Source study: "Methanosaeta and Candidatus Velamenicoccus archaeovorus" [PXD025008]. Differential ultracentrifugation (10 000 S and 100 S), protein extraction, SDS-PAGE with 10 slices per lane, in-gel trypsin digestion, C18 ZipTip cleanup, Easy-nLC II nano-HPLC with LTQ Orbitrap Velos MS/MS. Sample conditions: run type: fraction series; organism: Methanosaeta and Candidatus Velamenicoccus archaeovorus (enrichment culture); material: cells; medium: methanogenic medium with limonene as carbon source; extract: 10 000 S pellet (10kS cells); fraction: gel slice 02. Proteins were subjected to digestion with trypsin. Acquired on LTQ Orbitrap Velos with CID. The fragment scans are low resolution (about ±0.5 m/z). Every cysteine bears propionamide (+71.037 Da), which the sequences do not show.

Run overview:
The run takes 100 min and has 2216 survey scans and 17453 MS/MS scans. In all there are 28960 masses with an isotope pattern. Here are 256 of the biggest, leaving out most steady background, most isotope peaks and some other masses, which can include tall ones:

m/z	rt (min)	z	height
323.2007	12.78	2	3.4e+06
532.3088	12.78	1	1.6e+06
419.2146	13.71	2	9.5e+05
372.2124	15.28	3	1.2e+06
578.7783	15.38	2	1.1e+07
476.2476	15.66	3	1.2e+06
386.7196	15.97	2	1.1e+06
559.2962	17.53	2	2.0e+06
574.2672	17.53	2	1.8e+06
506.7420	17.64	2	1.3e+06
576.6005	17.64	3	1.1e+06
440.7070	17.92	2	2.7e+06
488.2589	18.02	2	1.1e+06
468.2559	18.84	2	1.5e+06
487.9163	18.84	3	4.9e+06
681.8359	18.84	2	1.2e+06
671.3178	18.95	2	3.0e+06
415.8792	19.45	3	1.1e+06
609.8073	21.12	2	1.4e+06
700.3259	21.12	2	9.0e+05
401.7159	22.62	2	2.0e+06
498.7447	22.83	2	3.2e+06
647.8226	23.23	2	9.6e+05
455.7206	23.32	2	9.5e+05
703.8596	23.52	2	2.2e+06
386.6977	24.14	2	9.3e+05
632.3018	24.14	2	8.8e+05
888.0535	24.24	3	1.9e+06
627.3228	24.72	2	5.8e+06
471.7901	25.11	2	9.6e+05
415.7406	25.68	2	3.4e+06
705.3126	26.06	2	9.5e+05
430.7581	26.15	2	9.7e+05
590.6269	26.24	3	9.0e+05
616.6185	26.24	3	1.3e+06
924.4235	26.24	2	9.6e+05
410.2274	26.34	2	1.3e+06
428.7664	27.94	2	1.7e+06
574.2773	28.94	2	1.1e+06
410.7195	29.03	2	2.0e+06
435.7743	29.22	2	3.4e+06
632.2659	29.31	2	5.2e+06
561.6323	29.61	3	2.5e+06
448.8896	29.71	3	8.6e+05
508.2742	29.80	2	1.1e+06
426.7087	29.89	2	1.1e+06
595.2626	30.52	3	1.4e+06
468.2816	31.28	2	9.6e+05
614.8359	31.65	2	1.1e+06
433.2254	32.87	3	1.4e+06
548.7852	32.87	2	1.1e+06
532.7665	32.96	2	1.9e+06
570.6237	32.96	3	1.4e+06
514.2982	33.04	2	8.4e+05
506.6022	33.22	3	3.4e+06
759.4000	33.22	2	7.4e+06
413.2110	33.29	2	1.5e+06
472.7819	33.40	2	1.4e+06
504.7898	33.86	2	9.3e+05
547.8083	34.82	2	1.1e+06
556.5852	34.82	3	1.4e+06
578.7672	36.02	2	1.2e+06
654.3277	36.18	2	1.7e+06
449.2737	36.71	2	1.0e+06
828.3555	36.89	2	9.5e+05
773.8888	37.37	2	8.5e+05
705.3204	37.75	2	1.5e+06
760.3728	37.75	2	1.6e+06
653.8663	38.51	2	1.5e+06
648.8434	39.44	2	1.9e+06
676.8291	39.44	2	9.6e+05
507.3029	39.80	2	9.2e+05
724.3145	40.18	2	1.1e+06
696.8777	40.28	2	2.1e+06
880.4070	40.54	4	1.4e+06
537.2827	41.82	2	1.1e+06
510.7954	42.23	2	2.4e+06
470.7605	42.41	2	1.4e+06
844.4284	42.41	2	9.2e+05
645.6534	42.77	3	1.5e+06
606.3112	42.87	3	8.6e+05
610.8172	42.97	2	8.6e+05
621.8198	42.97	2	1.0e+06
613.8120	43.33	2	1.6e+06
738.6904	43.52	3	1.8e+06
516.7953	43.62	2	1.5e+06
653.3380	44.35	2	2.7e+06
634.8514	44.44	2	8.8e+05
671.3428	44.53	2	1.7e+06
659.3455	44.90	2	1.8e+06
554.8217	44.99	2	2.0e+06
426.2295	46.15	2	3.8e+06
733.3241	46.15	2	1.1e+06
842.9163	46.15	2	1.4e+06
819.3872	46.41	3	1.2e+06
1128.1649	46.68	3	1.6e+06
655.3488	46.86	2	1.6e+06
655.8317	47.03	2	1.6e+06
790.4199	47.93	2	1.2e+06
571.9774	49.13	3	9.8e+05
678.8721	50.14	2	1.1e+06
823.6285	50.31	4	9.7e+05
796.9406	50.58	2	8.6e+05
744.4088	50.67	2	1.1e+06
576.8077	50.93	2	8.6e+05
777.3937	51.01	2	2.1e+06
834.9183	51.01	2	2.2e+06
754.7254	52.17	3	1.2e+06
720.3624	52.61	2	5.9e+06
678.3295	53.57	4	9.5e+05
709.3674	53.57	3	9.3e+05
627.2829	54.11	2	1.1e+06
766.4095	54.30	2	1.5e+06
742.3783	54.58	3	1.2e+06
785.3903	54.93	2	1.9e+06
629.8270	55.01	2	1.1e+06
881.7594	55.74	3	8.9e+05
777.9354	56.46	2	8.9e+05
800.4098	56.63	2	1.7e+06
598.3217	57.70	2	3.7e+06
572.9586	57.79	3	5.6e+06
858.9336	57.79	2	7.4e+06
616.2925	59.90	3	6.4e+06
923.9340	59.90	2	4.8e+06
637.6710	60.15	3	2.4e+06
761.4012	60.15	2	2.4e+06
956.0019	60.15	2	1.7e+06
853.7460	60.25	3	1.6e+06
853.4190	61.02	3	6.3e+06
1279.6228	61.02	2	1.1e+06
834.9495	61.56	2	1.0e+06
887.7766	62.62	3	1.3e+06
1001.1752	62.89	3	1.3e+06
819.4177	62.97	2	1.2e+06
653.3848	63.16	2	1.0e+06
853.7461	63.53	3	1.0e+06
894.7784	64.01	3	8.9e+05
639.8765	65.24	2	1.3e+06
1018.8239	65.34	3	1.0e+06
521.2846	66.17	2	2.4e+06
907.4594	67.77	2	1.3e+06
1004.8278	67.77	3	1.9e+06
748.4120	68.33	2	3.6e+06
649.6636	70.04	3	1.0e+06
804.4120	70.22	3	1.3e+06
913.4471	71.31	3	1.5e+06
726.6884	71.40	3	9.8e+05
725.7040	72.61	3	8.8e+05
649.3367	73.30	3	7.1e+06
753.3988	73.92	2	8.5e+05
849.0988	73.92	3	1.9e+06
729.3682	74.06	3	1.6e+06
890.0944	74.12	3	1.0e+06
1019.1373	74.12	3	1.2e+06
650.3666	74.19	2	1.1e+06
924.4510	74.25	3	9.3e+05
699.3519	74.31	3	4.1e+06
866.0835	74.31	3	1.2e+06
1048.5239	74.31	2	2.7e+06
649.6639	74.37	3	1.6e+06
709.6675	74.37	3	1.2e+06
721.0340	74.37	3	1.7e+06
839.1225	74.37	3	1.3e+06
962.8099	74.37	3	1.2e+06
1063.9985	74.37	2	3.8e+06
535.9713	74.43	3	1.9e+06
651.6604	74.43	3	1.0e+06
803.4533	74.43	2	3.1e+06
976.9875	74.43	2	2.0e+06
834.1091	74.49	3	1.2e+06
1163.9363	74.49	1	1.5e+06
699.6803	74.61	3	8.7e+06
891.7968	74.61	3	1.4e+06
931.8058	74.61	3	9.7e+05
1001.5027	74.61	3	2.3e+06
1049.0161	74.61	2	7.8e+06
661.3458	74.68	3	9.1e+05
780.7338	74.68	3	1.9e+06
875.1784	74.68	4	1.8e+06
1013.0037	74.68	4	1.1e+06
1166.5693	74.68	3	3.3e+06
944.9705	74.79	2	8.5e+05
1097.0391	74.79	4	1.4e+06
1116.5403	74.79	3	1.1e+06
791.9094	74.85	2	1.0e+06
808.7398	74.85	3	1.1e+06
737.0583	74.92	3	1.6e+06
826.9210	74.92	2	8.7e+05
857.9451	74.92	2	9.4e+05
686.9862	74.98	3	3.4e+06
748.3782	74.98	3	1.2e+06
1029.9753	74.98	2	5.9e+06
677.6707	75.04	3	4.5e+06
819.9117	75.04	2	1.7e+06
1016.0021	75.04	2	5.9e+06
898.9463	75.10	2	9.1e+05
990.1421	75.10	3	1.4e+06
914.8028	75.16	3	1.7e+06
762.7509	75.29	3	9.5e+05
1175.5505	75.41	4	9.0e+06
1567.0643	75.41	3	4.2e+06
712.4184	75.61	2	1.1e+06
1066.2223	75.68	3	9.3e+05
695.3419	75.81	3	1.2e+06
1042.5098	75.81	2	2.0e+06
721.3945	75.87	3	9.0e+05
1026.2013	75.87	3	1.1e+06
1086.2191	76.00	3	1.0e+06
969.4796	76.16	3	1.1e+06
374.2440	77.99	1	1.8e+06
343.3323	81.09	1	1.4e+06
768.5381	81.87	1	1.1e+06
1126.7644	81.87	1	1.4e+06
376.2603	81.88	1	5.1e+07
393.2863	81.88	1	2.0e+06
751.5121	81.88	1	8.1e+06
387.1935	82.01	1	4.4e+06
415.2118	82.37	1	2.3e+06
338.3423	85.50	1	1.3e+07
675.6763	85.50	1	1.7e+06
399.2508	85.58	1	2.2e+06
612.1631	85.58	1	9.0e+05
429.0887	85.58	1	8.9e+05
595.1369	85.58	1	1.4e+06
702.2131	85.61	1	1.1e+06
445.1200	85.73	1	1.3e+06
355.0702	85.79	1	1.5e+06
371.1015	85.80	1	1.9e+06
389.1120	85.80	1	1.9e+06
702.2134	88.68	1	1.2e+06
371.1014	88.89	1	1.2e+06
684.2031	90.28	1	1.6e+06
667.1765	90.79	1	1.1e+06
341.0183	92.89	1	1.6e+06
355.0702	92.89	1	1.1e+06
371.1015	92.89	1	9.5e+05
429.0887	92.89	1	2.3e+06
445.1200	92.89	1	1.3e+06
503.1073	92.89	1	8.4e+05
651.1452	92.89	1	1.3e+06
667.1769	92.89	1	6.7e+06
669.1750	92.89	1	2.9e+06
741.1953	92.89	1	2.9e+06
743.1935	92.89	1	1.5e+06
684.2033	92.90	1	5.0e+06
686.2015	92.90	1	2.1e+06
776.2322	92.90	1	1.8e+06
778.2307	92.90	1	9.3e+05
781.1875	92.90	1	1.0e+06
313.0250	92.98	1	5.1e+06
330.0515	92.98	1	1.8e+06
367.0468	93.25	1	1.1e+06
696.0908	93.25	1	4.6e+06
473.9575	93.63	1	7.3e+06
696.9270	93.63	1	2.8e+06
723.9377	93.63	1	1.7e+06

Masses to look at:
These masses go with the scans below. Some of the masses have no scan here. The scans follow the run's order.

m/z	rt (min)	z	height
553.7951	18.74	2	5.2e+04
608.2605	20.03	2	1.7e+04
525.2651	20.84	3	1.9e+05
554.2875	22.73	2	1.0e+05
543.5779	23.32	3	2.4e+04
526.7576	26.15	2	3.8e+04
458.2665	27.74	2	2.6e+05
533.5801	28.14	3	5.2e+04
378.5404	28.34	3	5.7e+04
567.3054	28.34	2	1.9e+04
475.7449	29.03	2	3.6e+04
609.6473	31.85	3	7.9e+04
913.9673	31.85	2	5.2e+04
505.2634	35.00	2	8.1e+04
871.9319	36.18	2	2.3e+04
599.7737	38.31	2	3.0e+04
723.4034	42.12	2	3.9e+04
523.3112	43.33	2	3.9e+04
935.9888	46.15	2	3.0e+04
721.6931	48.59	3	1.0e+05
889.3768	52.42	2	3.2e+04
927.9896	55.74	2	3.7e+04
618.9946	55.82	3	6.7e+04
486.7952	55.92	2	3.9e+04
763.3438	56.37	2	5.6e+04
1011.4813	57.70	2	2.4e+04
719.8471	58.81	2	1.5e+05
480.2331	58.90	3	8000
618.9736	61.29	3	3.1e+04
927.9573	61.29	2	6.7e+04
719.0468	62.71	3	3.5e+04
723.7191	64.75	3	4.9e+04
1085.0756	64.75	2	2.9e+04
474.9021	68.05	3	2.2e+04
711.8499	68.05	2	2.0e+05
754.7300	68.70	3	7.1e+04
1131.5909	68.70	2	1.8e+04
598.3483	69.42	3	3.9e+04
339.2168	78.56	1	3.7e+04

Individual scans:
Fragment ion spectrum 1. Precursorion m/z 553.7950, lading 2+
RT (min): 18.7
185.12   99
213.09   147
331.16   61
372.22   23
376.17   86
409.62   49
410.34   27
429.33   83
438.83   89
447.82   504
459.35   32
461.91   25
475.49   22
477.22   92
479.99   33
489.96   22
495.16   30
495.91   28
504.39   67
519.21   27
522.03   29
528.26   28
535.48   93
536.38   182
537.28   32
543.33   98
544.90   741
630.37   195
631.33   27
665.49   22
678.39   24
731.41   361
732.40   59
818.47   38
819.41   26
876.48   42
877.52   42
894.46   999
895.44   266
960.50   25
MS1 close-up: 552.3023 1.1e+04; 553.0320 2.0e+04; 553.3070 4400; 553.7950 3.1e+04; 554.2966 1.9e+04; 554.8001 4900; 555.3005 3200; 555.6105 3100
Candidate peptides:
* VLYTSNGPGAK (99%)
Labelled peaks: a(2) 185.12 | b(2) 213.09 | y(4) 372.22 | b(3) 376.17 | y(5) 429.33 | y(9)-H2O²⁺ 438.83 | y(9)²⁺ 447.82 | b(4)-H2O 459.35 | b(4) 477.22 | y(10)²⁺ 504.39 | a(5) 536.38 | y(6) 543.33 | precursor-H2O²⁺ 544.90 | y(7) 630.37 | y(7) iso1 631.33 | b(6) 678.39 | y(8) 731.41 | y(8) iso1 732.40 | y(9)-H2O 876.48 | y(9)-NH3 877.52 | y(9) 894.46 | y(9) iso1 895.44 | b(10) 960.50

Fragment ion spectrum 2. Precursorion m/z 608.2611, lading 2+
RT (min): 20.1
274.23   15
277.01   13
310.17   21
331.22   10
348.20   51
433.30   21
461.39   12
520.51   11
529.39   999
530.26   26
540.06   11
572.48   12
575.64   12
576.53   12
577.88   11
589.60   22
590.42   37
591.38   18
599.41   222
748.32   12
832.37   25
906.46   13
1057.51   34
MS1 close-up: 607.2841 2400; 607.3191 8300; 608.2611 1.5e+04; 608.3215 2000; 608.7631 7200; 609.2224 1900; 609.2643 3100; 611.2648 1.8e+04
Candidate peptides:
* ASPQYEDDYK (85%)
Labelled peaks: y(2) 310.17 | y(8)²⁺ 529.39 | precursor-H2O²⁺ 599.41 | y(6) 832.37 | y(8) 1057.51

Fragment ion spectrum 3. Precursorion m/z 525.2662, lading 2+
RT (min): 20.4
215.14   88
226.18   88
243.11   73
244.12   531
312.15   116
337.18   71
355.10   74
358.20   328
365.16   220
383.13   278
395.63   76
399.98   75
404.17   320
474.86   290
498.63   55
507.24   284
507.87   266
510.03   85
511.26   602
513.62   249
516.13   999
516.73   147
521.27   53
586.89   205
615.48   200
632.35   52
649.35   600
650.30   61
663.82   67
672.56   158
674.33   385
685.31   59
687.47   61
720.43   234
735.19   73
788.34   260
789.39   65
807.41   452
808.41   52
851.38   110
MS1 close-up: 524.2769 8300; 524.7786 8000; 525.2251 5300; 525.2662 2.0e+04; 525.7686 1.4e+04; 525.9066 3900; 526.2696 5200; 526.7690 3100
Candidate peptides:
* ELSAQYNPK (99%)
Labelled peaks: a(2) 215.14 | y(2)-H2O 226.18 | b(2) 243.11 | y(2) 244.12 | b(3)-H2O 312.15 | y(3) 358.20 | b(4)-H2O 383.13 | y(7)²⁺ 404.17 | b(5)-H2O 511.26 | precursor-H2O²⁺ 516.13 | y(4) 521.27 | y(5)-NH3 632.35 | y(5) 649.35 | y(5) iso1 650.30 | b(6)-H2O 674.33 | y(6) 720.43 | b(7)-H2O 788.34 | y(7) 807.41 | y(7) iso1 808.41

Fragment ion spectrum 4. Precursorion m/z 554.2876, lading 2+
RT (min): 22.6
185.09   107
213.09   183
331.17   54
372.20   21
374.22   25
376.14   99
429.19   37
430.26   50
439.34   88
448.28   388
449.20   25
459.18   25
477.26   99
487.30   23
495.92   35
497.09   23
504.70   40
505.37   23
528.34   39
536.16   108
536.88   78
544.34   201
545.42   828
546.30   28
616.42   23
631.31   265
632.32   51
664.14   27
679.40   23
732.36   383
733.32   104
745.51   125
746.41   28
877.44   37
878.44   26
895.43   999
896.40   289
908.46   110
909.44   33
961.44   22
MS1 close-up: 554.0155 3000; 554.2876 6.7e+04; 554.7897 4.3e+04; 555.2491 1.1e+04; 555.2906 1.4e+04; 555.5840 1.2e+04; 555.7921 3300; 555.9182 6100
Relative to scan 1, this peptide measures about 0.99 Da heavier. Shared peaks include scan 1's b(2), b(3), b(4), y(4), y(5), y(9)²⁺ and y(10)²⁺.
Candidate peptides:
* VLYTSN[Deamidated]GPGAK (98%)
Labelled peaks: a(2) 185.09 | b(2) 213.09 | y(4) 372.20 | b(3) 376.14 | y(5) 429.19 | y(9)-H2O²⁺ 439.34 | y(9)²⁺ 448.28 | b(4)-H2O 459.18 | b(4) 477.26 | y(10)²⁺ 504.70 | y(6) 544.34 | precursor-H2O²⁺ 545.42 | y(7) 631.31 | y(7) iso1 632.32 | b(6) 679.40 | y(8) 732.36 | y(8) iso1 733.32 | y(9)-H2O 877.44 | y(9) 895.43 | y(9) iso1 896.40 | b(10) 961.44

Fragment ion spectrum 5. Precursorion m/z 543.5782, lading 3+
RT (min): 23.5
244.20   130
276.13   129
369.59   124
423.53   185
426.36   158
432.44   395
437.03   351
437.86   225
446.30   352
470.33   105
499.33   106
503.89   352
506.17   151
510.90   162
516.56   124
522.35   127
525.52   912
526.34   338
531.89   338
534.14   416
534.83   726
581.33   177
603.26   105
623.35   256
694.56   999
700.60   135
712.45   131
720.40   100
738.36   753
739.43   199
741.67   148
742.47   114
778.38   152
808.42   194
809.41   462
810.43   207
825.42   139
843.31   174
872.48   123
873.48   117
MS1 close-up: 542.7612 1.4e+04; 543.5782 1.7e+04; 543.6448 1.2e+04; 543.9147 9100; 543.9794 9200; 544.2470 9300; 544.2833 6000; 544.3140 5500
Candidate peptides:
* TKNN[Deamidated]GDFLDSM[Oxidation]NQK (80%)
* TKN[Deamidated]NGDFLDSM[Oxidation]NQK (15%)
Labelled peaks for the first candidate: y(7)²⁺ 426.36 | b(8)²⁺ 446.30 | b(9)²⁺ 503.89 | y(5) 623.35 | y(12)²⁺ 700.60 | y(6)-H2O 720.40 | y(6) 738.36 | y(6) iso1 739.43 | b(7) 778.38

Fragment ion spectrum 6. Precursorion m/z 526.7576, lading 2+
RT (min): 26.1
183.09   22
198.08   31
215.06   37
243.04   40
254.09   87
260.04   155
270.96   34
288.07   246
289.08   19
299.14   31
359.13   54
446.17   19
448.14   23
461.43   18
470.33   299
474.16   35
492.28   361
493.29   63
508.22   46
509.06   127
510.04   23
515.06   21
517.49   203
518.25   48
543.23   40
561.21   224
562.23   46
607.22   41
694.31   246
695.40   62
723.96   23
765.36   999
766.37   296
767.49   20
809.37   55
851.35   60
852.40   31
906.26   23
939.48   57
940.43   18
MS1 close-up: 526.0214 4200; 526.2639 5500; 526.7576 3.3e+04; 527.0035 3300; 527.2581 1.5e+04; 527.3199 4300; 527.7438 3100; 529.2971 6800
Candidate peptides:
* LCASDPTFK (99%)
Labelled peaks: a(2) 260.04 | b(2) 288.07 | b(3) 359.13 | b(4) 446.17 | y(8)²⁺ 470.33 | y(4)-H2O 474.16 | y(4) 492.28 | y(4) iso1 493.29 | precursor-H2O²⁺ 517.49 | b(5)-H2O 543.23 | b(5) 561.21 | b(5) iso1 562.23 | y(5) 607.22 | y(6) 694.31 | y(6) iso1 695.40 | y(7) 765.36 | y(7) iso1 766.37 | b(8) 906.26 | y(8) 939.48 | y(8) iso1 940.43

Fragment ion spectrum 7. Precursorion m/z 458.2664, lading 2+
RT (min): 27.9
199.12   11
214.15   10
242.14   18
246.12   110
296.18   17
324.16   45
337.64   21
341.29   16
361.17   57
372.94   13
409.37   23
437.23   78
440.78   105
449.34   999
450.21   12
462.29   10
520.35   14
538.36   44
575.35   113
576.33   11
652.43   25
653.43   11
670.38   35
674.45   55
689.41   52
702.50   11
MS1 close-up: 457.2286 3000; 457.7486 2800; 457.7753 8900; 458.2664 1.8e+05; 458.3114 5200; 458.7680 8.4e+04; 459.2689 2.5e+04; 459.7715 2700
Candidate peptides:
* QLVLTDAR (99%)
Labelled peaks: y(2) 246.12 | b(3)-NH3 324.16 | y(6)²⁺ 337.64 | y(3) 361.17 | b(4)-NH3 437.23 | precursor-H2O²⁺ 449.34 | b(5)-NH3 538.36 | y(5) 575.35 | y(5) iso1 576.33 | b(6)-H2O 652.43 | b(6) 670.38 | y(6) 674.45

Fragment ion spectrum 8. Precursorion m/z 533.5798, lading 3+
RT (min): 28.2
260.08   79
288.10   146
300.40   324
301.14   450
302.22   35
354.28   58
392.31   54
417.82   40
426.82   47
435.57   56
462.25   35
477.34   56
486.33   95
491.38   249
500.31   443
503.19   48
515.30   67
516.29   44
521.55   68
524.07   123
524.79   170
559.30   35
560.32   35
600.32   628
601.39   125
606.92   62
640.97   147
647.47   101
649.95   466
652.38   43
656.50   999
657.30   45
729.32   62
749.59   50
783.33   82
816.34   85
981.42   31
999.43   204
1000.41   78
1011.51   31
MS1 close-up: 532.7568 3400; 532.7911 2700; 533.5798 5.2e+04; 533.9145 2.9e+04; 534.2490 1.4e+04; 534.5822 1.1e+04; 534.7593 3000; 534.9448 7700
Candidate peptides:
* TWVHQMSEPSDPGK (99%)
Labelled peaks: a(2) 260.08 | b(2) 288.10 | y(3) 301.14 | b(6)²⁺ 392.31 | b(7)-H2O²⁺ 426.82 | b(8)-H2O²⁺ 491.38 | b(8)²⁺ 500.31 | y(5) 503.19 | y(6) 600.32 | y(6) iso1 601.39 | y(11)²⁺ 606.92 | b(11)-H2O²⁺ 640.97 | y(12)-H2O²⁺ 647.47 | b(11)²⁺ 649.95 | b(5) 652.38 | y(12)²⁺ 656.50 | y(7) 729.32 | y(13)²⁺ 749.59 | b(6) 783.33 | y(8) 816.34 | b(8)-H2O 981.42 | b(8) 999.43 | b(8) iso1 1000.41

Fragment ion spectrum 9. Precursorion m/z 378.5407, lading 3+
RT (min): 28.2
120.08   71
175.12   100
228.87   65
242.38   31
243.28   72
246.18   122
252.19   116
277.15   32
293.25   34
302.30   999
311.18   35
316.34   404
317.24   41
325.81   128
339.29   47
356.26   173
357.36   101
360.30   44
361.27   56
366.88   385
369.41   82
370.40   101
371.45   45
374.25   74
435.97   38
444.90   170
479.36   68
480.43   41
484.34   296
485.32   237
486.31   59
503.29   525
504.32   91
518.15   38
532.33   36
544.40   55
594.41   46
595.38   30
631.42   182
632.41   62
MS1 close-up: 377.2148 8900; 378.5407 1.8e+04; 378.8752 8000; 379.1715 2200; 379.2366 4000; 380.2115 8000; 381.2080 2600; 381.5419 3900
Candidate peptides:
* VRDLFEQAR (99%)
Labelled peaks: Imm-F 120.08 | y(1) 175.12 | y(2) 246.18 | y(4)²⁺ 252.19 | b(5)²⁺ 316.34 | y(5)²⁺ 325.81 | y(3)-H2O 356.26 | y(3) 374.25 | b(7)²⁺ 444.90 | b(4) 484.34 | y(4) 503.29 | y(4) iso1 504.32 | b(5) 631.42 | b(5) iso1 632.41

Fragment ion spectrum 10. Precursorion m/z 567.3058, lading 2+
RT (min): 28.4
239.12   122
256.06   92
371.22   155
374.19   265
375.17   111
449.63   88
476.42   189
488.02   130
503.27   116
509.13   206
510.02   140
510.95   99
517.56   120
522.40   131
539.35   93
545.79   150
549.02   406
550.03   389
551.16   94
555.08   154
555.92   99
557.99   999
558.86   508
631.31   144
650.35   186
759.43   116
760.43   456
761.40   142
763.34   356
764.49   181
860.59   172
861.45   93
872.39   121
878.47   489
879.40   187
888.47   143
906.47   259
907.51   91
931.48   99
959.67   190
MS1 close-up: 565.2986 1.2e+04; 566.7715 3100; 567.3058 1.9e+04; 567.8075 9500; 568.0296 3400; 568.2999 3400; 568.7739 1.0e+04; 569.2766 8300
Same neutral mass as scan 9, at another charge and at about the same time. The peaks in common include scan 9's b(5), y(3) and y(4).
Candidate peptides:
* VRDLFEQAR (99%)
Labelled peaks: b(2)-NH3 239.12 | b(2) 256.06 | b(3) 371.22 | y(3) 374.19 | y(4) 503.27 | precursor-H2O²⁺ 557.99 | b(5) 631.31 | y(5) 650.35 | b(6) 760.43 | b(6) iso1 761.40 | y(6) 763.34 | y(6) iso1 764.49 | y(7) 878.47 | y(7) iso1 879.40 | b(7) 888.47 | a(8) 931.48

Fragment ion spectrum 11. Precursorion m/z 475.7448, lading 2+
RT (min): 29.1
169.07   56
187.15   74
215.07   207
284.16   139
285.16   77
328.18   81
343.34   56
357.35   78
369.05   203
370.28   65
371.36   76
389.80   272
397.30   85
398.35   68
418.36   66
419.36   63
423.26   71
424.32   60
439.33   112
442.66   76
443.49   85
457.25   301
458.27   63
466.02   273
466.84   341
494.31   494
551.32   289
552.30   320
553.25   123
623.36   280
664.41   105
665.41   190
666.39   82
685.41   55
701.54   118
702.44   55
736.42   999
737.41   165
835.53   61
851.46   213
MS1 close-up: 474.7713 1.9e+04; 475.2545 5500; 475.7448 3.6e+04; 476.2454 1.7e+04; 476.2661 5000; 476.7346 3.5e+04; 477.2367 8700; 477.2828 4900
Candidate peptides:
* TLIEAM[Oxidation]EK (55%)
Labelled peaks: a(2) 187.15 | b(2) 215.07 | b(3) 328.18 | y(6)²⁺ 369.05 | y(3) 423.26 | b(4)-H2O 439.33 | b(4) 457.25 | b(4) iso1 458.27 | precursor-H2O²⁺ 466.84 | y(4) 494.31 | y(5) 623.36 | y(6) 736.42 | y(6) iso1 737.41

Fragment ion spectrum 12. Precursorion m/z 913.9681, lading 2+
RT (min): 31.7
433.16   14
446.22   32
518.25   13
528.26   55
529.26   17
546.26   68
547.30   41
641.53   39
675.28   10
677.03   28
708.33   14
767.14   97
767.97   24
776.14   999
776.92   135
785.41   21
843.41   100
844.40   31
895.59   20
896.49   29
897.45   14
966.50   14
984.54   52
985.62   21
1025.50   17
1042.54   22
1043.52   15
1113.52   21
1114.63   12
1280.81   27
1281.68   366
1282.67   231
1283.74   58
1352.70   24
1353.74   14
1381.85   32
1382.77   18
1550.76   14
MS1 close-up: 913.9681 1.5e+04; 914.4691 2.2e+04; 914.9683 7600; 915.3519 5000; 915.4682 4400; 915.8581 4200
Candidate peptides:
* YLPTAPAAQAPAQTPDSK (99%)
Labelled peaks: y(4) 446.22 | b(5)-H2O 528.26 | b(5) 546.26 | y(5) 547.30 | y(13)²⁺ 641.53 | y(6) 675.28 | y(14)²⁺ 677.03 | y(16)-H2O²⁺ 767.14 | y(16)²⁺ 776.14 | b(8) 785.41 | y(8) 843.41 | y(8) iso1 844.40 | b(10)-H2O 966.50 | b(10) 984.54 | b(10) iso1 985.62 | y(10) 1042.54 | y(10) iso1 1043.52 | y(11) 1113.52 | y(11) iso1 1114.63 | b(13) 1280.81 | y(13) 1281.68 | y(13) iso1 1282.67 | y(14) 1352.70 | b(14) 1381.85 | b(14) iso1 1382.77

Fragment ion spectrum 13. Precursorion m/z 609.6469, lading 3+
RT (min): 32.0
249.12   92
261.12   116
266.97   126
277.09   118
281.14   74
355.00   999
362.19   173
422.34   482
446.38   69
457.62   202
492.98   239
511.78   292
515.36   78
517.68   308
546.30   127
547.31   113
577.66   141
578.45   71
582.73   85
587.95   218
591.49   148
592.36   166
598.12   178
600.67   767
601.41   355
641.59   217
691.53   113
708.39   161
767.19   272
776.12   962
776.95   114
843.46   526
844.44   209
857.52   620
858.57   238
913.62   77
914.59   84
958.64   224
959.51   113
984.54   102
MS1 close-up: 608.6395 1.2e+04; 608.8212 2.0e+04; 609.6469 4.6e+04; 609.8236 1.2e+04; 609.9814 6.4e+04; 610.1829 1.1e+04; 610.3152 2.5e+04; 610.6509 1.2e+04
Same neutral mass as scan 12, in a different charge state and at about the same time. The peaks in common include scan 12's b(5), b(10), y(4), y(8), y(13)²⁺ and y(16)²⁺.
Candidate peptides:
* YLPTAPAAQAPAQTPDSK (90%)
Labelled peaks: a(2) 249.12 | b(2) 277.09 | y(8)²⁺ 422.34 | y(4) 446.38 | y(9)²⁺ or b(9)²⁺ 457.62 | b(10)²⁺ 492.98 | b(5) 546.30 | y(13)²⁺ 641.59 | b(14)²⁺ 691.53 | y(16)²⁺ 776.12 | y(8) 843.46 | y(8) iso1 844.44 | b(9) 913.62 | y(9) 914.59 | b(10) 984.54

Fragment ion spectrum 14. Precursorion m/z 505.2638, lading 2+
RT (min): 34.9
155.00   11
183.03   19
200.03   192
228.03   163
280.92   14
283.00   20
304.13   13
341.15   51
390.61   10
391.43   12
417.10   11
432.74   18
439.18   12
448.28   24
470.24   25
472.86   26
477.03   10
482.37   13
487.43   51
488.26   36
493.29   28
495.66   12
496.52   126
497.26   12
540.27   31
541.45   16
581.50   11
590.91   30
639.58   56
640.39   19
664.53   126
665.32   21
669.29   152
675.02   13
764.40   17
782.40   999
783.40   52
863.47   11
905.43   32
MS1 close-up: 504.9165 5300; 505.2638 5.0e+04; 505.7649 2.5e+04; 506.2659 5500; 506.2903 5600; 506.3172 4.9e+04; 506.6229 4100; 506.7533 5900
Candidate peptides:
* NILETYEK (99%)
Labelled peaks: a(2) 200.03 | b(2) 228.03 | b(3) 341.15 | y(3) 439.18 | y(7)²⁺ 448.28 | b(4) 470.24 | precursor-H2O²⁺ 496.52 | y(4) 540.27 | y(5) 669.29 | y(6) 782.40 | y(6) iso1 783.40

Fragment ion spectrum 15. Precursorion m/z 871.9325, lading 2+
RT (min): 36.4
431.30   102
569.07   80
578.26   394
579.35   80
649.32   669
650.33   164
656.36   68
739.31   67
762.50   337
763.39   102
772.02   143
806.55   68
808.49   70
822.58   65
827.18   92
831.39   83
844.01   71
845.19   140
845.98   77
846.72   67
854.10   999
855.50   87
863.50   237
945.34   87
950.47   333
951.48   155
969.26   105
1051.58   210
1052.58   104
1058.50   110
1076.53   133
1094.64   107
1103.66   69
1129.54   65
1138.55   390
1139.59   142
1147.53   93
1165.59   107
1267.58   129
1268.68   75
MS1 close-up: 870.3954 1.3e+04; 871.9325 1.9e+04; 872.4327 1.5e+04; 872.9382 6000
Candidate peptides:
* ISSSTESTSTLAFNAAR (99%)
Labelled peaks: y(4) 431.30 | y(5) 578.26 | y(5) iso1 579.35 | y(6) 649.32 | y(6) iso1 650.33 | y(7) 762.50 | y(7) iso1 763.39 | y(15)²⁺ 772.02 | y(16)-H2O²⁺ 806.55 | y(8) 863.50 | y(9) 950.47 | y(9) iso1 951.48 | y(10) 1051.58 | y(10) iso1 1052.58 | b(11)-H2O 1076.53 | b(11) 1094.64 | y(11) 1138.55 | y(11) iso1 1139.59 | b(12)-H2O 1147.53 | b(12) 1165.59 | y(12) 1267.58 | y(12) iso1 1268.68

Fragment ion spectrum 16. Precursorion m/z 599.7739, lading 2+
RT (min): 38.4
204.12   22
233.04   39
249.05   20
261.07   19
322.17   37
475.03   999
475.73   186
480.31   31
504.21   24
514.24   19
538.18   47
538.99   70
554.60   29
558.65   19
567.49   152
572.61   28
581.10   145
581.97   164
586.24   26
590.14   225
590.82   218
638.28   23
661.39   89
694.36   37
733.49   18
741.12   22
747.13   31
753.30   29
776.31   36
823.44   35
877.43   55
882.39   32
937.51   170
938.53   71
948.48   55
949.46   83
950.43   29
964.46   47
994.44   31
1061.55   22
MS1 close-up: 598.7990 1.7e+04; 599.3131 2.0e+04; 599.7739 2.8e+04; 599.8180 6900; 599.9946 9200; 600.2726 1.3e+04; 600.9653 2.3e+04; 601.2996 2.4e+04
Candidate peptides:
* M[Oxidation]SSTDPLEFR (90%)
Labelled peaks: b(5) 538.18 | precursor-H2O²⁺ 590.82 | y(5) 661.39 | y(6) 776.31 | y(8) 964.46

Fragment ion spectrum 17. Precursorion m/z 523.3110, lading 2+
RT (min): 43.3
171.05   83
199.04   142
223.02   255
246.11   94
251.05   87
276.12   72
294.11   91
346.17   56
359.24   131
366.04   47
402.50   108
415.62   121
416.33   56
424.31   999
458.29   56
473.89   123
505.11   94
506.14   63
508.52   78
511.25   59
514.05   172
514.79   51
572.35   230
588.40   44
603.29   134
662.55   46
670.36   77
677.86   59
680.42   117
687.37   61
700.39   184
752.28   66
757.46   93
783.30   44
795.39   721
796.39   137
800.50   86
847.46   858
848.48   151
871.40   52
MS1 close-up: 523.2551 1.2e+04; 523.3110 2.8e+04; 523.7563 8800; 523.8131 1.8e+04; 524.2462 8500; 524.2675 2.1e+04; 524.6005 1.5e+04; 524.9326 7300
Candidate peptides:
* VVFQNVLAR (99%)
Labelled peaks: a(2) 171.05 | b(2) 199.04 | y(2) 246.11 | b(3) 346.17 | y(3) 359.24 | y(7)²⁺ 424.31 | y(4) 458.29 | y(8)²⁺ 473.89 | y(5) 572.35 | b(5) 588.40 | b(6)-NH3 670.36 | b(6) 687.37 | y(6) 700.39 | b(7) 800.50 | y(7) 847.46 | y(7) iso1 848.48 | b(8) 871.40

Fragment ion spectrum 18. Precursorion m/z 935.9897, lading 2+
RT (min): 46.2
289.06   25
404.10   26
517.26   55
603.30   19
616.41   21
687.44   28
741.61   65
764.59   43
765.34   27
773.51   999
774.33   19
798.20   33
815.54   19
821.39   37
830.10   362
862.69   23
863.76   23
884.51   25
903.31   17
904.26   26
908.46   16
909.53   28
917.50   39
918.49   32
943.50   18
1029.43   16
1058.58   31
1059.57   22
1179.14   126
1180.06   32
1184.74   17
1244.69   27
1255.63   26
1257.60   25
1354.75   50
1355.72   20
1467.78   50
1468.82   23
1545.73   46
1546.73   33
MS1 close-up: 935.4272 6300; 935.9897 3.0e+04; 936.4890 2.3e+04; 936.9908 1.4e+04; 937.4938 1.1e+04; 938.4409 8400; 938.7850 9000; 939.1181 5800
Candidate peptides:
* IVLPGM[Oxidation]SVDQQAVIDNR (99%)
Labelled peaks: y(2) 289.06 | y(3) 404.10 | y(4) 517.26 | y(5) 616.41 | y(6) 687.44 | y(14)²⁺ 773.51 | y(7) 815.54 | y(15)²⁺ 830.10 | y(8) 943.50 | y(9) 1058.58 | y(9) iso1 1059.57 | y(11) 1244.69 | b(12) 1255.63 | b(13) 1354.75 | b(13) iso1 1355.72 | b(14) 1467.78 | b(14) iso1 1468.82 | y(14) 1545.73 | y(14) iso1 1546.73

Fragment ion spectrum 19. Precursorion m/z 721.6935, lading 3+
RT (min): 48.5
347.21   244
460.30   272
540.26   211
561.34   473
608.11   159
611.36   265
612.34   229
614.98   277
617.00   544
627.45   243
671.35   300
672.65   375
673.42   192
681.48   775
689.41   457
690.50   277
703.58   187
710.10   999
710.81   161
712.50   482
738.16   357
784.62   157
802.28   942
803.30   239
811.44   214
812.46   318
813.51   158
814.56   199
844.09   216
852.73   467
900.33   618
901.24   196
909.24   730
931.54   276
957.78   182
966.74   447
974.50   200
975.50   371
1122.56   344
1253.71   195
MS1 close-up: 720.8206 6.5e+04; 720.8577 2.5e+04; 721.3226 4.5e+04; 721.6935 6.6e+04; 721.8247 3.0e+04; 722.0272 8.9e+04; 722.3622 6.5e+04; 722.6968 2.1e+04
Candidate peptides:
* KGTQEEVQFNAELQTLDGR (99%)
Labelled peaks: y(3) 347.21 | y(4) 460.30 | y(5) 561.34 | b(11)-H2O²⁺ 608.11 | b(11)²⁺ 617.00 | y(6)-H2O 671.35 | b(12)²⁺ 681.48 | y(6) 689.41 | b(13)²⁺ 738.16 | b(14)²⁺ or y(7) 802.28 | b(15)²⁺ 852.73 | b(8) or b(16)-H2O²⁺ 900.33 | b(16)²⁺ 909.24 | y(8) 931.54 | b(17)-H2O²⁺ 957.78 | b(17)²⁺ 966.74

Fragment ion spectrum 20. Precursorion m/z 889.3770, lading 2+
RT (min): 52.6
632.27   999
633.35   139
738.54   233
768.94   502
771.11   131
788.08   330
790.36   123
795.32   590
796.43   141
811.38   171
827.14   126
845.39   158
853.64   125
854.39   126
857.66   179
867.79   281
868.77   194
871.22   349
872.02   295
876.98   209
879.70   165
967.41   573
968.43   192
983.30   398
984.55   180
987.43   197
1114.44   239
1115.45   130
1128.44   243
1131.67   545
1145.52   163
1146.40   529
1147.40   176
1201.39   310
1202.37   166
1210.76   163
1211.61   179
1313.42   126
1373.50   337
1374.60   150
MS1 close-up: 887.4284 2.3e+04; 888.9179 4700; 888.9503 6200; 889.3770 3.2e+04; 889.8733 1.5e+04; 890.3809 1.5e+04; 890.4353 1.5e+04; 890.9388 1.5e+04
Candidate peptides:
* AGLYGDSFGDYPDNMR (99%)
Labelled peaks: y(5) 632.27 | y(5) iso1 633.35 | y(13)²⁺ 768.94 | y(6) 795.32 | y(6) iso1 796.43 | b(8) 811.38 | y(8) 967.41 | y(8) iso1 968.43 | b(10) 983.30 | y(9) 1114.44 | y(9) iso1 1115.45 | b(11)-H2O 1128.44 | b(11) 1146.40 | b(11) iso1 1147.40 | y(10) 1201.39 | y(10) iso1 1202.37 | y(12) 1373.50 | y(12) iso1 1374.60

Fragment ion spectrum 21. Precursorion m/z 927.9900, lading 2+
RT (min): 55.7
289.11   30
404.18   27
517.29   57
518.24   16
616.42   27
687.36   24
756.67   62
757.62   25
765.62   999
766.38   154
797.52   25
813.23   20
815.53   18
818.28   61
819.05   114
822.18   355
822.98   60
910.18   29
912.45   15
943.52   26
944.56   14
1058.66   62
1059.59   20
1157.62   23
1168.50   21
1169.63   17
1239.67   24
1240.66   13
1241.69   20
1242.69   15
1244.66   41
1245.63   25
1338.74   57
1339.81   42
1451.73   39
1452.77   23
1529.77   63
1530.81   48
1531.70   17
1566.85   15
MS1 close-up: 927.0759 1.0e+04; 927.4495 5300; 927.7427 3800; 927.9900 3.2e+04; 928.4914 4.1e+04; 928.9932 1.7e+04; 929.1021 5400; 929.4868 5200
Relative to scan 18, the neutral mass is about 16.00 Da lighter. The peaks in common include scan 18's y(3), y(4), y(5), y(6), y(7), y(8), y(9) and y(11). Shifted by that mass, divided by the ion's charge: that scan's b(12) to 1239.67, b(13) to 1338.74, b(14) to 1451.73, y(14) to 1529.77, y(14)²⁺ to 765.62.
Candidate peptides:
* IVLPGMSVDQQAVIDNR (99%)
Labelled peaks: y(2) 289.11 | y(3) 404.18 | y(4) 517.29 | y(4) iso1 518.24 | y(5) 616.42 | y(6) 687.36 | y(14)²⁺ 765.62 | b(8) 797.52 | y(7) 815.53 | y(15)²⁺ 822.18 | b(9) 912.45 | y(8) 943.52 | y(8) iso1 944.56 | y(9) 1058.66 | y(9) iso1 1059.59 | y(10) 1157.62 | b(11) 1168.50 | b(11) iso1 1169.63 | b(12) 1239.67 | b(12) iso1 1240.66 | y(11) 1244.66 | y(11) iso1 1245.63 | b(13) 1338.74 | b(13) iso1 1339.81 | b(14) 1451.73 | b(14) iso1 1452.77 | y(14) 1529.77 | y(14) iso1 1530.81 | b(15) 1566.85

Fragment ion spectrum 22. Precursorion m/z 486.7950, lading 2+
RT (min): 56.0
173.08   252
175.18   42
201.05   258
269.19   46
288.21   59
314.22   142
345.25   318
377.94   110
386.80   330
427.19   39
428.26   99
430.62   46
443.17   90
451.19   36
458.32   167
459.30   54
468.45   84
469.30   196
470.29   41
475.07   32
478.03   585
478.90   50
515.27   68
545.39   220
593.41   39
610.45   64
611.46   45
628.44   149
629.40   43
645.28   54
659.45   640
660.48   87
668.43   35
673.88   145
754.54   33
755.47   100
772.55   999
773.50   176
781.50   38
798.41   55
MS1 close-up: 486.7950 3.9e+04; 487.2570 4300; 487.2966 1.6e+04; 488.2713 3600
Candidate peptides:
* SLLNSLGLR (99%)
Labelled peaks: a(2) 173.08 | y(1) 175.18 | b(2) 201.05 | y(2) 288.21 | b(3) 314.22 | y(3) 345.25 | y(7)-H2O²⁺ 377.94 | y(7)²⁺ 386.80 | b(4) 428.26 | y(8)²⁺ 443.17 | y(4) 458.32 | y(4) iso1 459.30 | precursor-H2O²⁺ 478.03 | b(5) 515.27 | y(5) 545.39 | b(6)-H2O 610.45 | b(6) 628.44 | b(6) iso1 629.40 | y(6) 659.45 | y(6) iso1 660.48 | b(7)-NH3 668.43 | y(7)-H2O 754.54 | y(7)-NH3 755.47 | y(7) 772.55 | y(7) iso1 773.50 | b(8)-NH3 781.50 | b(8) 798.41

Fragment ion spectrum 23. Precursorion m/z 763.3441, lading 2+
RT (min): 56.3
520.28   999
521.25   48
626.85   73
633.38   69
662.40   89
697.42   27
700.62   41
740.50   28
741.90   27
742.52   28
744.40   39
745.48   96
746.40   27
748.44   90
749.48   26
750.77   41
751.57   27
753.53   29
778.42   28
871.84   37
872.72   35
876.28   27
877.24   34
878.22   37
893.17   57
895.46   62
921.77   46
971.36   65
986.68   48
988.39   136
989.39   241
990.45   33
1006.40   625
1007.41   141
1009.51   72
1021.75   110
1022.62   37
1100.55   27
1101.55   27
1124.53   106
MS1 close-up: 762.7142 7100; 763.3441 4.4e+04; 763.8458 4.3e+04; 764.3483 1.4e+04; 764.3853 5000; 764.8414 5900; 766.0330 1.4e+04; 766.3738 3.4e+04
Candidate peptides:
* DSAQDNFDIPFEK (99%)
Labelled peaks: y(4) 520.28 | y(4) iso1 521.25 | y(10)²⁺ 626.85 | y(5) 633.38 | y(11)²⁺ 662.40 | y(6) 748.44 | y(6) iso1 749.48 | b(7) 778.42 | b(8)-NH3 876.28 | y(7) 895.46 | b(9)-H2O 988.39 | b(9)-NH3 989.39 | b(9)-NH3 iso1 990.45 | b(9) 1006.40 | b(9) iso1 1007.41 | y(8) 1009.51 | y(9) 1124.53

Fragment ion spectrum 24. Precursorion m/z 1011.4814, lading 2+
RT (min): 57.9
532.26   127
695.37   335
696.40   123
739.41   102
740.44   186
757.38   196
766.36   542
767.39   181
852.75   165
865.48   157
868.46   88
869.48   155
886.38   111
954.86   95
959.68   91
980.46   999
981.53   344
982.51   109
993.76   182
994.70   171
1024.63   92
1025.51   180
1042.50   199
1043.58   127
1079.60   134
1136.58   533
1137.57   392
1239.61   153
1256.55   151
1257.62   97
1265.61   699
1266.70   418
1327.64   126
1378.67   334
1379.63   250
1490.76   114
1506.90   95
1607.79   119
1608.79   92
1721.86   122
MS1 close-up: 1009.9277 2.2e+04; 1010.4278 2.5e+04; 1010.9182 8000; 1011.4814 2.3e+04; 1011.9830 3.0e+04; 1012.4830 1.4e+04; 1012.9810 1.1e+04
Candidate peptides:
* NWNTQIEGVDVAYEEVR (99%)
Labelled peaks: y(4) 532.26 | y(5) 695.37 | y(5) iso1 696.40 | b(6)-H2O 739.41 | b(6)-NH3 740.44 | b(6) 757.38 | y(6) 766.36 | y(6) iso1 767.39 | y(7) 865.48 | b(7)-H2O 868.46 | b(7)-NH3 869.48 | b(7) 886.38 | y(8) 980.46 | y(8) iso1 981.53 | b(9)-NH3 1025.51 | b(9) 1042.50 | b(9) iso1 1043.58 | y(9) 1079.60 | y(10) 1136.58 | y(10) iso1 1137.57 | b(11)-NH3 1239.61 | b(11) 1256.55 | b(11) iso1 1257.62 | y(11) 1265.61 | y(11) iso1 1266.70 | b(12) 1327.64 | y(12) 1378.67 | y(12) iso1 1379.63 | b(13) 1490.76 | y(13) 1506.90 | y(14) 1607.79 | y(14) iso1 1608.79 | y(15) 1721.86

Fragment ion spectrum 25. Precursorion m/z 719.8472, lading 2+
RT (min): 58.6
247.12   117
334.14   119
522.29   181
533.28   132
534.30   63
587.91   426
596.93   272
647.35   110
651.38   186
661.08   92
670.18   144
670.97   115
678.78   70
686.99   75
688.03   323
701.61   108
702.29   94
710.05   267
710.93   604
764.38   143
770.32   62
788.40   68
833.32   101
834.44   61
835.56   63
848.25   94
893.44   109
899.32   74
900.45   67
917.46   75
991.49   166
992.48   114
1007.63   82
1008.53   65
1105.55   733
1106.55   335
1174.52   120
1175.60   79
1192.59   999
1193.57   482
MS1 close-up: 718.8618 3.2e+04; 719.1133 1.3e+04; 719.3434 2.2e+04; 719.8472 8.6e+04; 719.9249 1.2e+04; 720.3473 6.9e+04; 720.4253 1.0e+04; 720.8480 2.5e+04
Candidate peptides:
* VM[Oxidation]SPDELESFLR (99%)
Labelled peaks: b(2) 247.12 | b(3) 334.14 | y(4) 522.29 | y(10)-H2O²⁺ 587.91 | y(10)²⁺ 596.93 | y(5) 651.38 | y(11)²⁺ 670.18 | precursor-H2O²⁺ 710.93 | y(6) 764.38 | b(7)-H2O 770.32 | b(7) 788.40 | y(7) 893.44 | b(8)-H2O 899.32 | b(8) 917.46 | y(8)-NH3 991.49 | y(8)-NH3 iso1 992.48 | y(9) 1105.55 | y(9) iso1 1106.55 | y(10)-H2O 1174.52 | y(10) 1192.59 | y(10) iso1 1193.57

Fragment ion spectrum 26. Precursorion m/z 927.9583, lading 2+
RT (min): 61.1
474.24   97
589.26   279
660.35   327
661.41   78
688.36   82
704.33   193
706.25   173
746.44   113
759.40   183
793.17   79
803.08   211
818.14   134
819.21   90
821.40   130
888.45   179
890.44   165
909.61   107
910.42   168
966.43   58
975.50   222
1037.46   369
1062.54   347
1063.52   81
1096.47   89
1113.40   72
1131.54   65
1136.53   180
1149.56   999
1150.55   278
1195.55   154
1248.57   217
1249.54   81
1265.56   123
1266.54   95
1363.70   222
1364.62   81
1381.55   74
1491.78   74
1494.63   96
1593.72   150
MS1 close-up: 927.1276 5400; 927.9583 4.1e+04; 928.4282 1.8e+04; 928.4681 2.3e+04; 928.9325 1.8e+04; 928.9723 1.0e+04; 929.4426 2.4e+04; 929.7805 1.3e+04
Candidate peptides:
* SYIQDVSSSEVADLVSR (99%)
Labelled peaks: y(4) or b(4)-H2O 474.24 | y(5) or b(5)-H2O 589.26 | y(6) 660.35 | y(6) iso1 661.41 | b(6)-H2O 688.36 | b(6) 706.25 | y(14)²⁺ 746.44 | y(7) 759.40 | b(7) 793.17 | y(15)²⁺ 803.08 | y(8) 888.45 | y(9) 975.50 | y(10) 1062.54 | y(10) iso1 1063.52 | b(10) 1096.47 | y(11)-H2O 1131.54 | y(11) 1149.56 | y(11) iso1 1150.55 | b(11) 1195.55 | y(12) 1248.57 | y(13) 1363.70 | y(13) iso1 1364.62 | b(13) 1381.55 | y(14) 1491.78 | b(14) 1494.63 | b(15) 1593.72

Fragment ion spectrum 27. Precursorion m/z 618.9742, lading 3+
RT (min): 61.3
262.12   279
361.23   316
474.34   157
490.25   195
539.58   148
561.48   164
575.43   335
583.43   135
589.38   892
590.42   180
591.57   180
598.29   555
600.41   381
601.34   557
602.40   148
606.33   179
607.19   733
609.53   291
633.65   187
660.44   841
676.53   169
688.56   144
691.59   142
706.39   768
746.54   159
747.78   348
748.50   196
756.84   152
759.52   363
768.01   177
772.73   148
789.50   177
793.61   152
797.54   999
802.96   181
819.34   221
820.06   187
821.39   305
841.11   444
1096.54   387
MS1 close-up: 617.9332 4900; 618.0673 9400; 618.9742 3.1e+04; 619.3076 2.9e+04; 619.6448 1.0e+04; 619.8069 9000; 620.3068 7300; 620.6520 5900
The same neutral mass as scan 26, in a different charge state and at about the same time. Shared peaks include that scan's b(6), b(10), y(6), y(7), y(14)²⁺ and y(15)²⁺.
Candidate peptides:
* SYIQDVSSSEVADLVSR (99%)
Labelled peaks: y(2) 262.12 | y(3) 361.23 | y(4) 474.34 | y(11)²⁺ 575.43 | y(5) 589.38 | y(5) iso1 590.42 | b(11)²⁺ 598.29 | b(5) 607.19 | b(12)²⁺ 633.65 | y(6) 660.44 | b(13)²⁺ 691.59 | b(6) 706.39 | y(14)²⁺ 746.54 | b(14)²⁺ 747.78 | y(7) 759.52 | b(15)²⁺ 797.54 | y(15)²⁺ 802.96 | b(16)²⁺ 841.11 | b(10) 1096.54

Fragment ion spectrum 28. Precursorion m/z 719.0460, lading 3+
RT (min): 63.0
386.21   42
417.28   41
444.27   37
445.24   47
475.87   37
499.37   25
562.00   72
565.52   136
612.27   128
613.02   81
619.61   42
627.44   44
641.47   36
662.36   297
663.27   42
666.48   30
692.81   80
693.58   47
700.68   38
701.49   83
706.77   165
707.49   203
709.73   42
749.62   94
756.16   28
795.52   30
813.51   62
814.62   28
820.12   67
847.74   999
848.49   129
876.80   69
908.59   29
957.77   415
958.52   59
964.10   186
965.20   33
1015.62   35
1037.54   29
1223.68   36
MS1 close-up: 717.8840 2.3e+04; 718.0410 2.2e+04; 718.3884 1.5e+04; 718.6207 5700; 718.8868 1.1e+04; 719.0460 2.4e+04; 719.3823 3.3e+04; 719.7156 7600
Candidate peptides:
* QLGYPVIFDATHSVQLPGGR (99%)
Labelled peaks: y(4) 386.21 | b(4)-H2O 444.27 | b(4)-NH3 445.24 | y(9)²⁺ 475.87 | y(5) 499.37 | y(11)²⁺ 562.00 | y(16)³⁺ 565.52 | y(6) 627.44 | y(13)²⁺ 692.81 | b(13)-H2O²⁺ or b(13)-NH3²⁺ 706.77 | y(14)²⁺ 749.62 | y(8)-H2O 795.52 | y(8) 813.51 | y(8) iso1 814.62 | y(16)²⁺ 847.74 | y(18)²⁺ 957.77 | b(9)-H2O 1015.62

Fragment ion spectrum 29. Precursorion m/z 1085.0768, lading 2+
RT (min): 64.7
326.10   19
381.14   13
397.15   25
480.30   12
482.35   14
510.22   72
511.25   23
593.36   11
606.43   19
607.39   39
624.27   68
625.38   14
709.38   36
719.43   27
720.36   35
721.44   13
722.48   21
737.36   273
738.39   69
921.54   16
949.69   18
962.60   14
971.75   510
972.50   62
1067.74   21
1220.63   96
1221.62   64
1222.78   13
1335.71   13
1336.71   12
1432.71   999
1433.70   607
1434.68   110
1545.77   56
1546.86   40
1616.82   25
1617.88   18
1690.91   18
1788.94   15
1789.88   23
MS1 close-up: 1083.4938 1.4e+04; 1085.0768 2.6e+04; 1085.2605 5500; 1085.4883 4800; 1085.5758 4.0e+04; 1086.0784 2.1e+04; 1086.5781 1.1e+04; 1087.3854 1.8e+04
Candidate peptides:
* NIPLDAIPDPSDTQVIVYAK (99%)
Labelled peaks: y(3) 381.14 | y(4) 480.30 | y(5) 593.36 | b(6)-NH3 607.39 | b(6) 624.27 | b(6) iso1 625.38 | a(7) 709.38 | b(7)-H2O 719.43 | b(7)-NH3 720.36 | b(7)-NH3 iso1 721.44 | b(7) 737.36 | b(7) iso1 738.39 | y(18)²⁺ 971.75 | y(11) 1220.63 | y(11) iso1 1221.62 | y(13) 1432.71 | y(13) iso1 1433.70 | y(14) 1545.77 | y(14) iso1 1546.86 | y(15) 1616.82 | y(15) iso1 1617.88 | b(17) 1788.94

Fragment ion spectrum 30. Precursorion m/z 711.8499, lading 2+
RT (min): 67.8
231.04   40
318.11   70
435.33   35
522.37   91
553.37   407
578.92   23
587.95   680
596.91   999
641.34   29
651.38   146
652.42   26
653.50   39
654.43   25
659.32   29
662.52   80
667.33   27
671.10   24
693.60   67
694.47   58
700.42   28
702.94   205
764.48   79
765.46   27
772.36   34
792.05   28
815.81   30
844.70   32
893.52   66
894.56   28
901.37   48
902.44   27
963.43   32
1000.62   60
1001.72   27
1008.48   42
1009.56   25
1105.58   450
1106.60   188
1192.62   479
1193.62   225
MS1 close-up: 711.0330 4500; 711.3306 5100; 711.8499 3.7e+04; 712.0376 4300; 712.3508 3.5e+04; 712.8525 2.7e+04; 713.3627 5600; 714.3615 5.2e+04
Against scan 25, this peptide measures about 15.99 Da lighter. Recurring here: scan 25's y(4), y(5), y(6), y(7), y(9), y(10) and y(10)²⁺. Moved by the same mass, divided by the ion's charge: that scan's b(2) to 231.04, b(3) to 318.11, b(7) to 772.36, b(8) to 901.37, y(11)²⁺ to 662.52.
Candidate peptides:
* VMSPDELESFLR (99%)
Labelled peaks: b(2) 231.04 | b(3) 318.11 | y(3) 435.33 | y(4) 522.37 | y(9)²⁺ 553.37 | y(10)-H2O²⁺ 587.95 | y(10)²⁺ 596.91 | b(6)-H2O 641.34 | y(5) 651.38 | y(5) iso1 652.42 | b(6) 659.32 | y(11)²⁺ 662.52 | precursor-H2O²⁺ 702.94 | y(6) 764.48 | y(6) iso1 765.46 | b(7) 772.36 | y(7) 893.52 | y(7) iso1 894.56 | b(8) 901.37 | b(8) iso1 902.44 | y(8) 1008.48 | y(8) iso1 1009.56 | y(9) 1105.58 | y(9) iso1 1106.60 | y(10) 1192.62 | y(10) iso1 1193.62

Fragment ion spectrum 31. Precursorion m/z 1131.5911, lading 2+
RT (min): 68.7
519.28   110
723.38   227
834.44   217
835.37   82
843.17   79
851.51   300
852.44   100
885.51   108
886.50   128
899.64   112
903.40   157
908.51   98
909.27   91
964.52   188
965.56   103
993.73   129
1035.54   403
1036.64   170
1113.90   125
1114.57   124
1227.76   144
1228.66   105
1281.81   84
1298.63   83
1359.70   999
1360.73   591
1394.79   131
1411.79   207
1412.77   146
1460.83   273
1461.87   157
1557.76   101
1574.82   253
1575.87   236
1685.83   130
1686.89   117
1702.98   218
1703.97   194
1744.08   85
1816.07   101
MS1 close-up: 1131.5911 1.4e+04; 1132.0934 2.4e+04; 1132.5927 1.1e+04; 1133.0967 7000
Candidate peptides:
* FEAVIQNTPNIAIQGFSLDGK (99%)
Labelled peaks: y(5) 519.28 | y(7) 723.38 | y(8)-NH3 834.44 | y(8)-NH3 iso1 835.37 | y(16)-H2O²⁺ 843.17 | y(8) 851.51 | y(8) iso1 852.44 | b(8)-H2O 885.51 | b(8)-NH3 886.50 | y(17)-H2O²⁺ 899.64 | b(8) 903.40 | y(17)²⁺ 908.51 | y(9) 964.52 | y(9) iso1 965.56 | y(19)²⁺ 993.73 | y(10) 1035.54 | y(10) iso1 1036.64 | b(10) 1114.57 | b(11) 1227.76 | b(11) iso1 1228.66 | b(12) 1298.63 | y(13) 1359.70 | y(13) iso1 1360.73 | b(13)-NH3 1394.79 | b(13) 1411.79 | b(13) iso1 1412.77 | y(14) 1460.83 | y(14) iso1 1461.87 | y(15)-NH3 1557.76 | y(15) 1574.82 | y(15) iso1 1575.87 | y(16)-NH3 1685.83 | y(16)-NH3 iso1 1686.89 | y(16) 1702.98 | y(16) iso1 1703.97 | y(17) 1816.07

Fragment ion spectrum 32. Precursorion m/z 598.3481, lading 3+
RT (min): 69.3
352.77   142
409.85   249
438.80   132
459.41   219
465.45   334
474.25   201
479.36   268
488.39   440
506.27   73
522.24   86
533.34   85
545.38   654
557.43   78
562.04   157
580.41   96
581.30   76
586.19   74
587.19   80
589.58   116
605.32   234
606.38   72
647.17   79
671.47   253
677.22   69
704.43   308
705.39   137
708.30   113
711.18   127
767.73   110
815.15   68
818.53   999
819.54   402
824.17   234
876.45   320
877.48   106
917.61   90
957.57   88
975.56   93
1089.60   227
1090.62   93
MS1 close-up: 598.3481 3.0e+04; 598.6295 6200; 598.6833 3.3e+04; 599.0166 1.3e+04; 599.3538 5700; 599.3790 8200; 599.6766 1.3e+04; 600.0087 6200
Candidate peptides:
* SHPLAVVN[Deamidated]GVFNAILLK (99%)
Labelled peaks: b(7)²⁺ 352.77 | y(7)²⁺ 409.85 | b(9)²⁺ 438.80 | y(8)²⁺ 459.41 | b(10)-H2O²⁺ or y(9)-NH3²⁺ 479.36 | b(5) 506.27 | y(10)²⁺ 545.38 | y(5) 557.43 | b(11)²⁺ 562.04 | b(6) 605.32 | b(6) iso1 606.38 | y(6) 671.47 | b(7) 704.43 | b(7) iso1 705.39 | b(14)²⁺ 711.18 | b(15)²⁺ 767.73 | b(16)-H2O²⁺ 815.15 | y(7) 818.53 | y(7) iso1 819.54 | b(16)²⁺ 824.17 | b(9) 876.45 | b(9) iso1 877.48 | y(8) 917.61 | b(10)-H2O or y(9)-NH3 957.57 | b(10) 975.56 | y(10) 1089.60 | y(10) iso1 1090.62

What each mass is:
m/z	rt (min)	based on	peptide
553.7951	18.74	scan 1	VLYTSNGPGAK
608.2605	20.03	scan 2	ASPQYEDDYK
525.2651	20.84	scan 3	ELSAQYNPK
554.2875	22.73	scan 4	VLYTSN[Deamidated]GPGAK
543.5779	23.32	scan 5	TKNN[Deamidated]GDFLDSM[Oxidation]NQK (site uncertain)
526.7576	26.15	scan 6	LCASDPTFK
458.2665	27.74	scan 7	QLVLTDAR
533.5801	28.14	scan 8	TWVHQMSEPSDPGK
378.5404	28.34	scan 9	VRDLFEQAR
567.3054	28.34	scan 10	VRDLFEQAR
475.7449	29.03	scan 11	TLIEAM[Oxidation]EK (uncertain)
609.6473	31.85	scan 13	YLPTAPAAQAPAQTPDSK
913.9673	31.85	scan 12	YLPTAPAAQAPAQTPDSK
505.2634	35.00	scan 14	NILETYEK
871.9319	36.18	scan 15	ISSSTESTSTLAFNAAR
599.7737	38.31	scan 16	M[Oxidation]SSTDPLEFR
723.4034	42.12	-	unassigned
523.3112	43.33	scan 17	VVFQNVLAR
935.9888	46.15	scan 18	IVLPGM[Oxidation]SVDQQAVIDNR
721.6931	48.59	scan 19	KGTQEEVQFNAELQTLDGR
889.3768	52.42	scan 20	AGLYGDSFGDYPDNMR
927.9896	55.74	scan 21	IVLPGMSVDQQAVIDNR
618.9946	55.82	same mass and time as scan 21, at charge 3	IVLPGMSVDQQAVIDNR
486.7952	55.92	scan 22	SLLNSLGLR
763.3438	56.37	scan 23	DSAQDNFDIPFEK
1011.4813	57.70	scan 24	NWNTQIEGVDVAYEEVR
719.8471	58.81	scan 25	VM[Oxidation]SPDELESFLR
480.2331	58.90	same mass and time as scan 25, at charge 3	VM[Oxidation]SPDELESFLR
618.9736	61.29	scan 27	SYIQDVSSSEVADLVSR
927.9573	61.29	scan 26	SYIQDVSSSEVADLVSR
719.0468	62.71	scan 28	QLGYPVIFDATHSVQLPGGR
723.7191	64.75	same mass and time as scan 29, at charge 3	NIPLDAIPDPSDTQVIVYAK
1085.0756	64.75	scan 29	NIPLDAIPDPSDTQVIVYAK
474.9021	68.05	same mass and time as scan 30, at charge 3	VMSPDELESFLR
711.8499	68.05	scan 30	VMSPDELESFLR
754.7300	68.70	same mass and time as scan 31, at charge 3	FEAVIQNTPNIAIQGFSLDGK
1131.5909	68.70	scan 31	FEAVIQNTPNIAIQGFSLDGK
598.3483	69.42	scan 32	SHPLAVVN[Deamidated]GVFNAILLK
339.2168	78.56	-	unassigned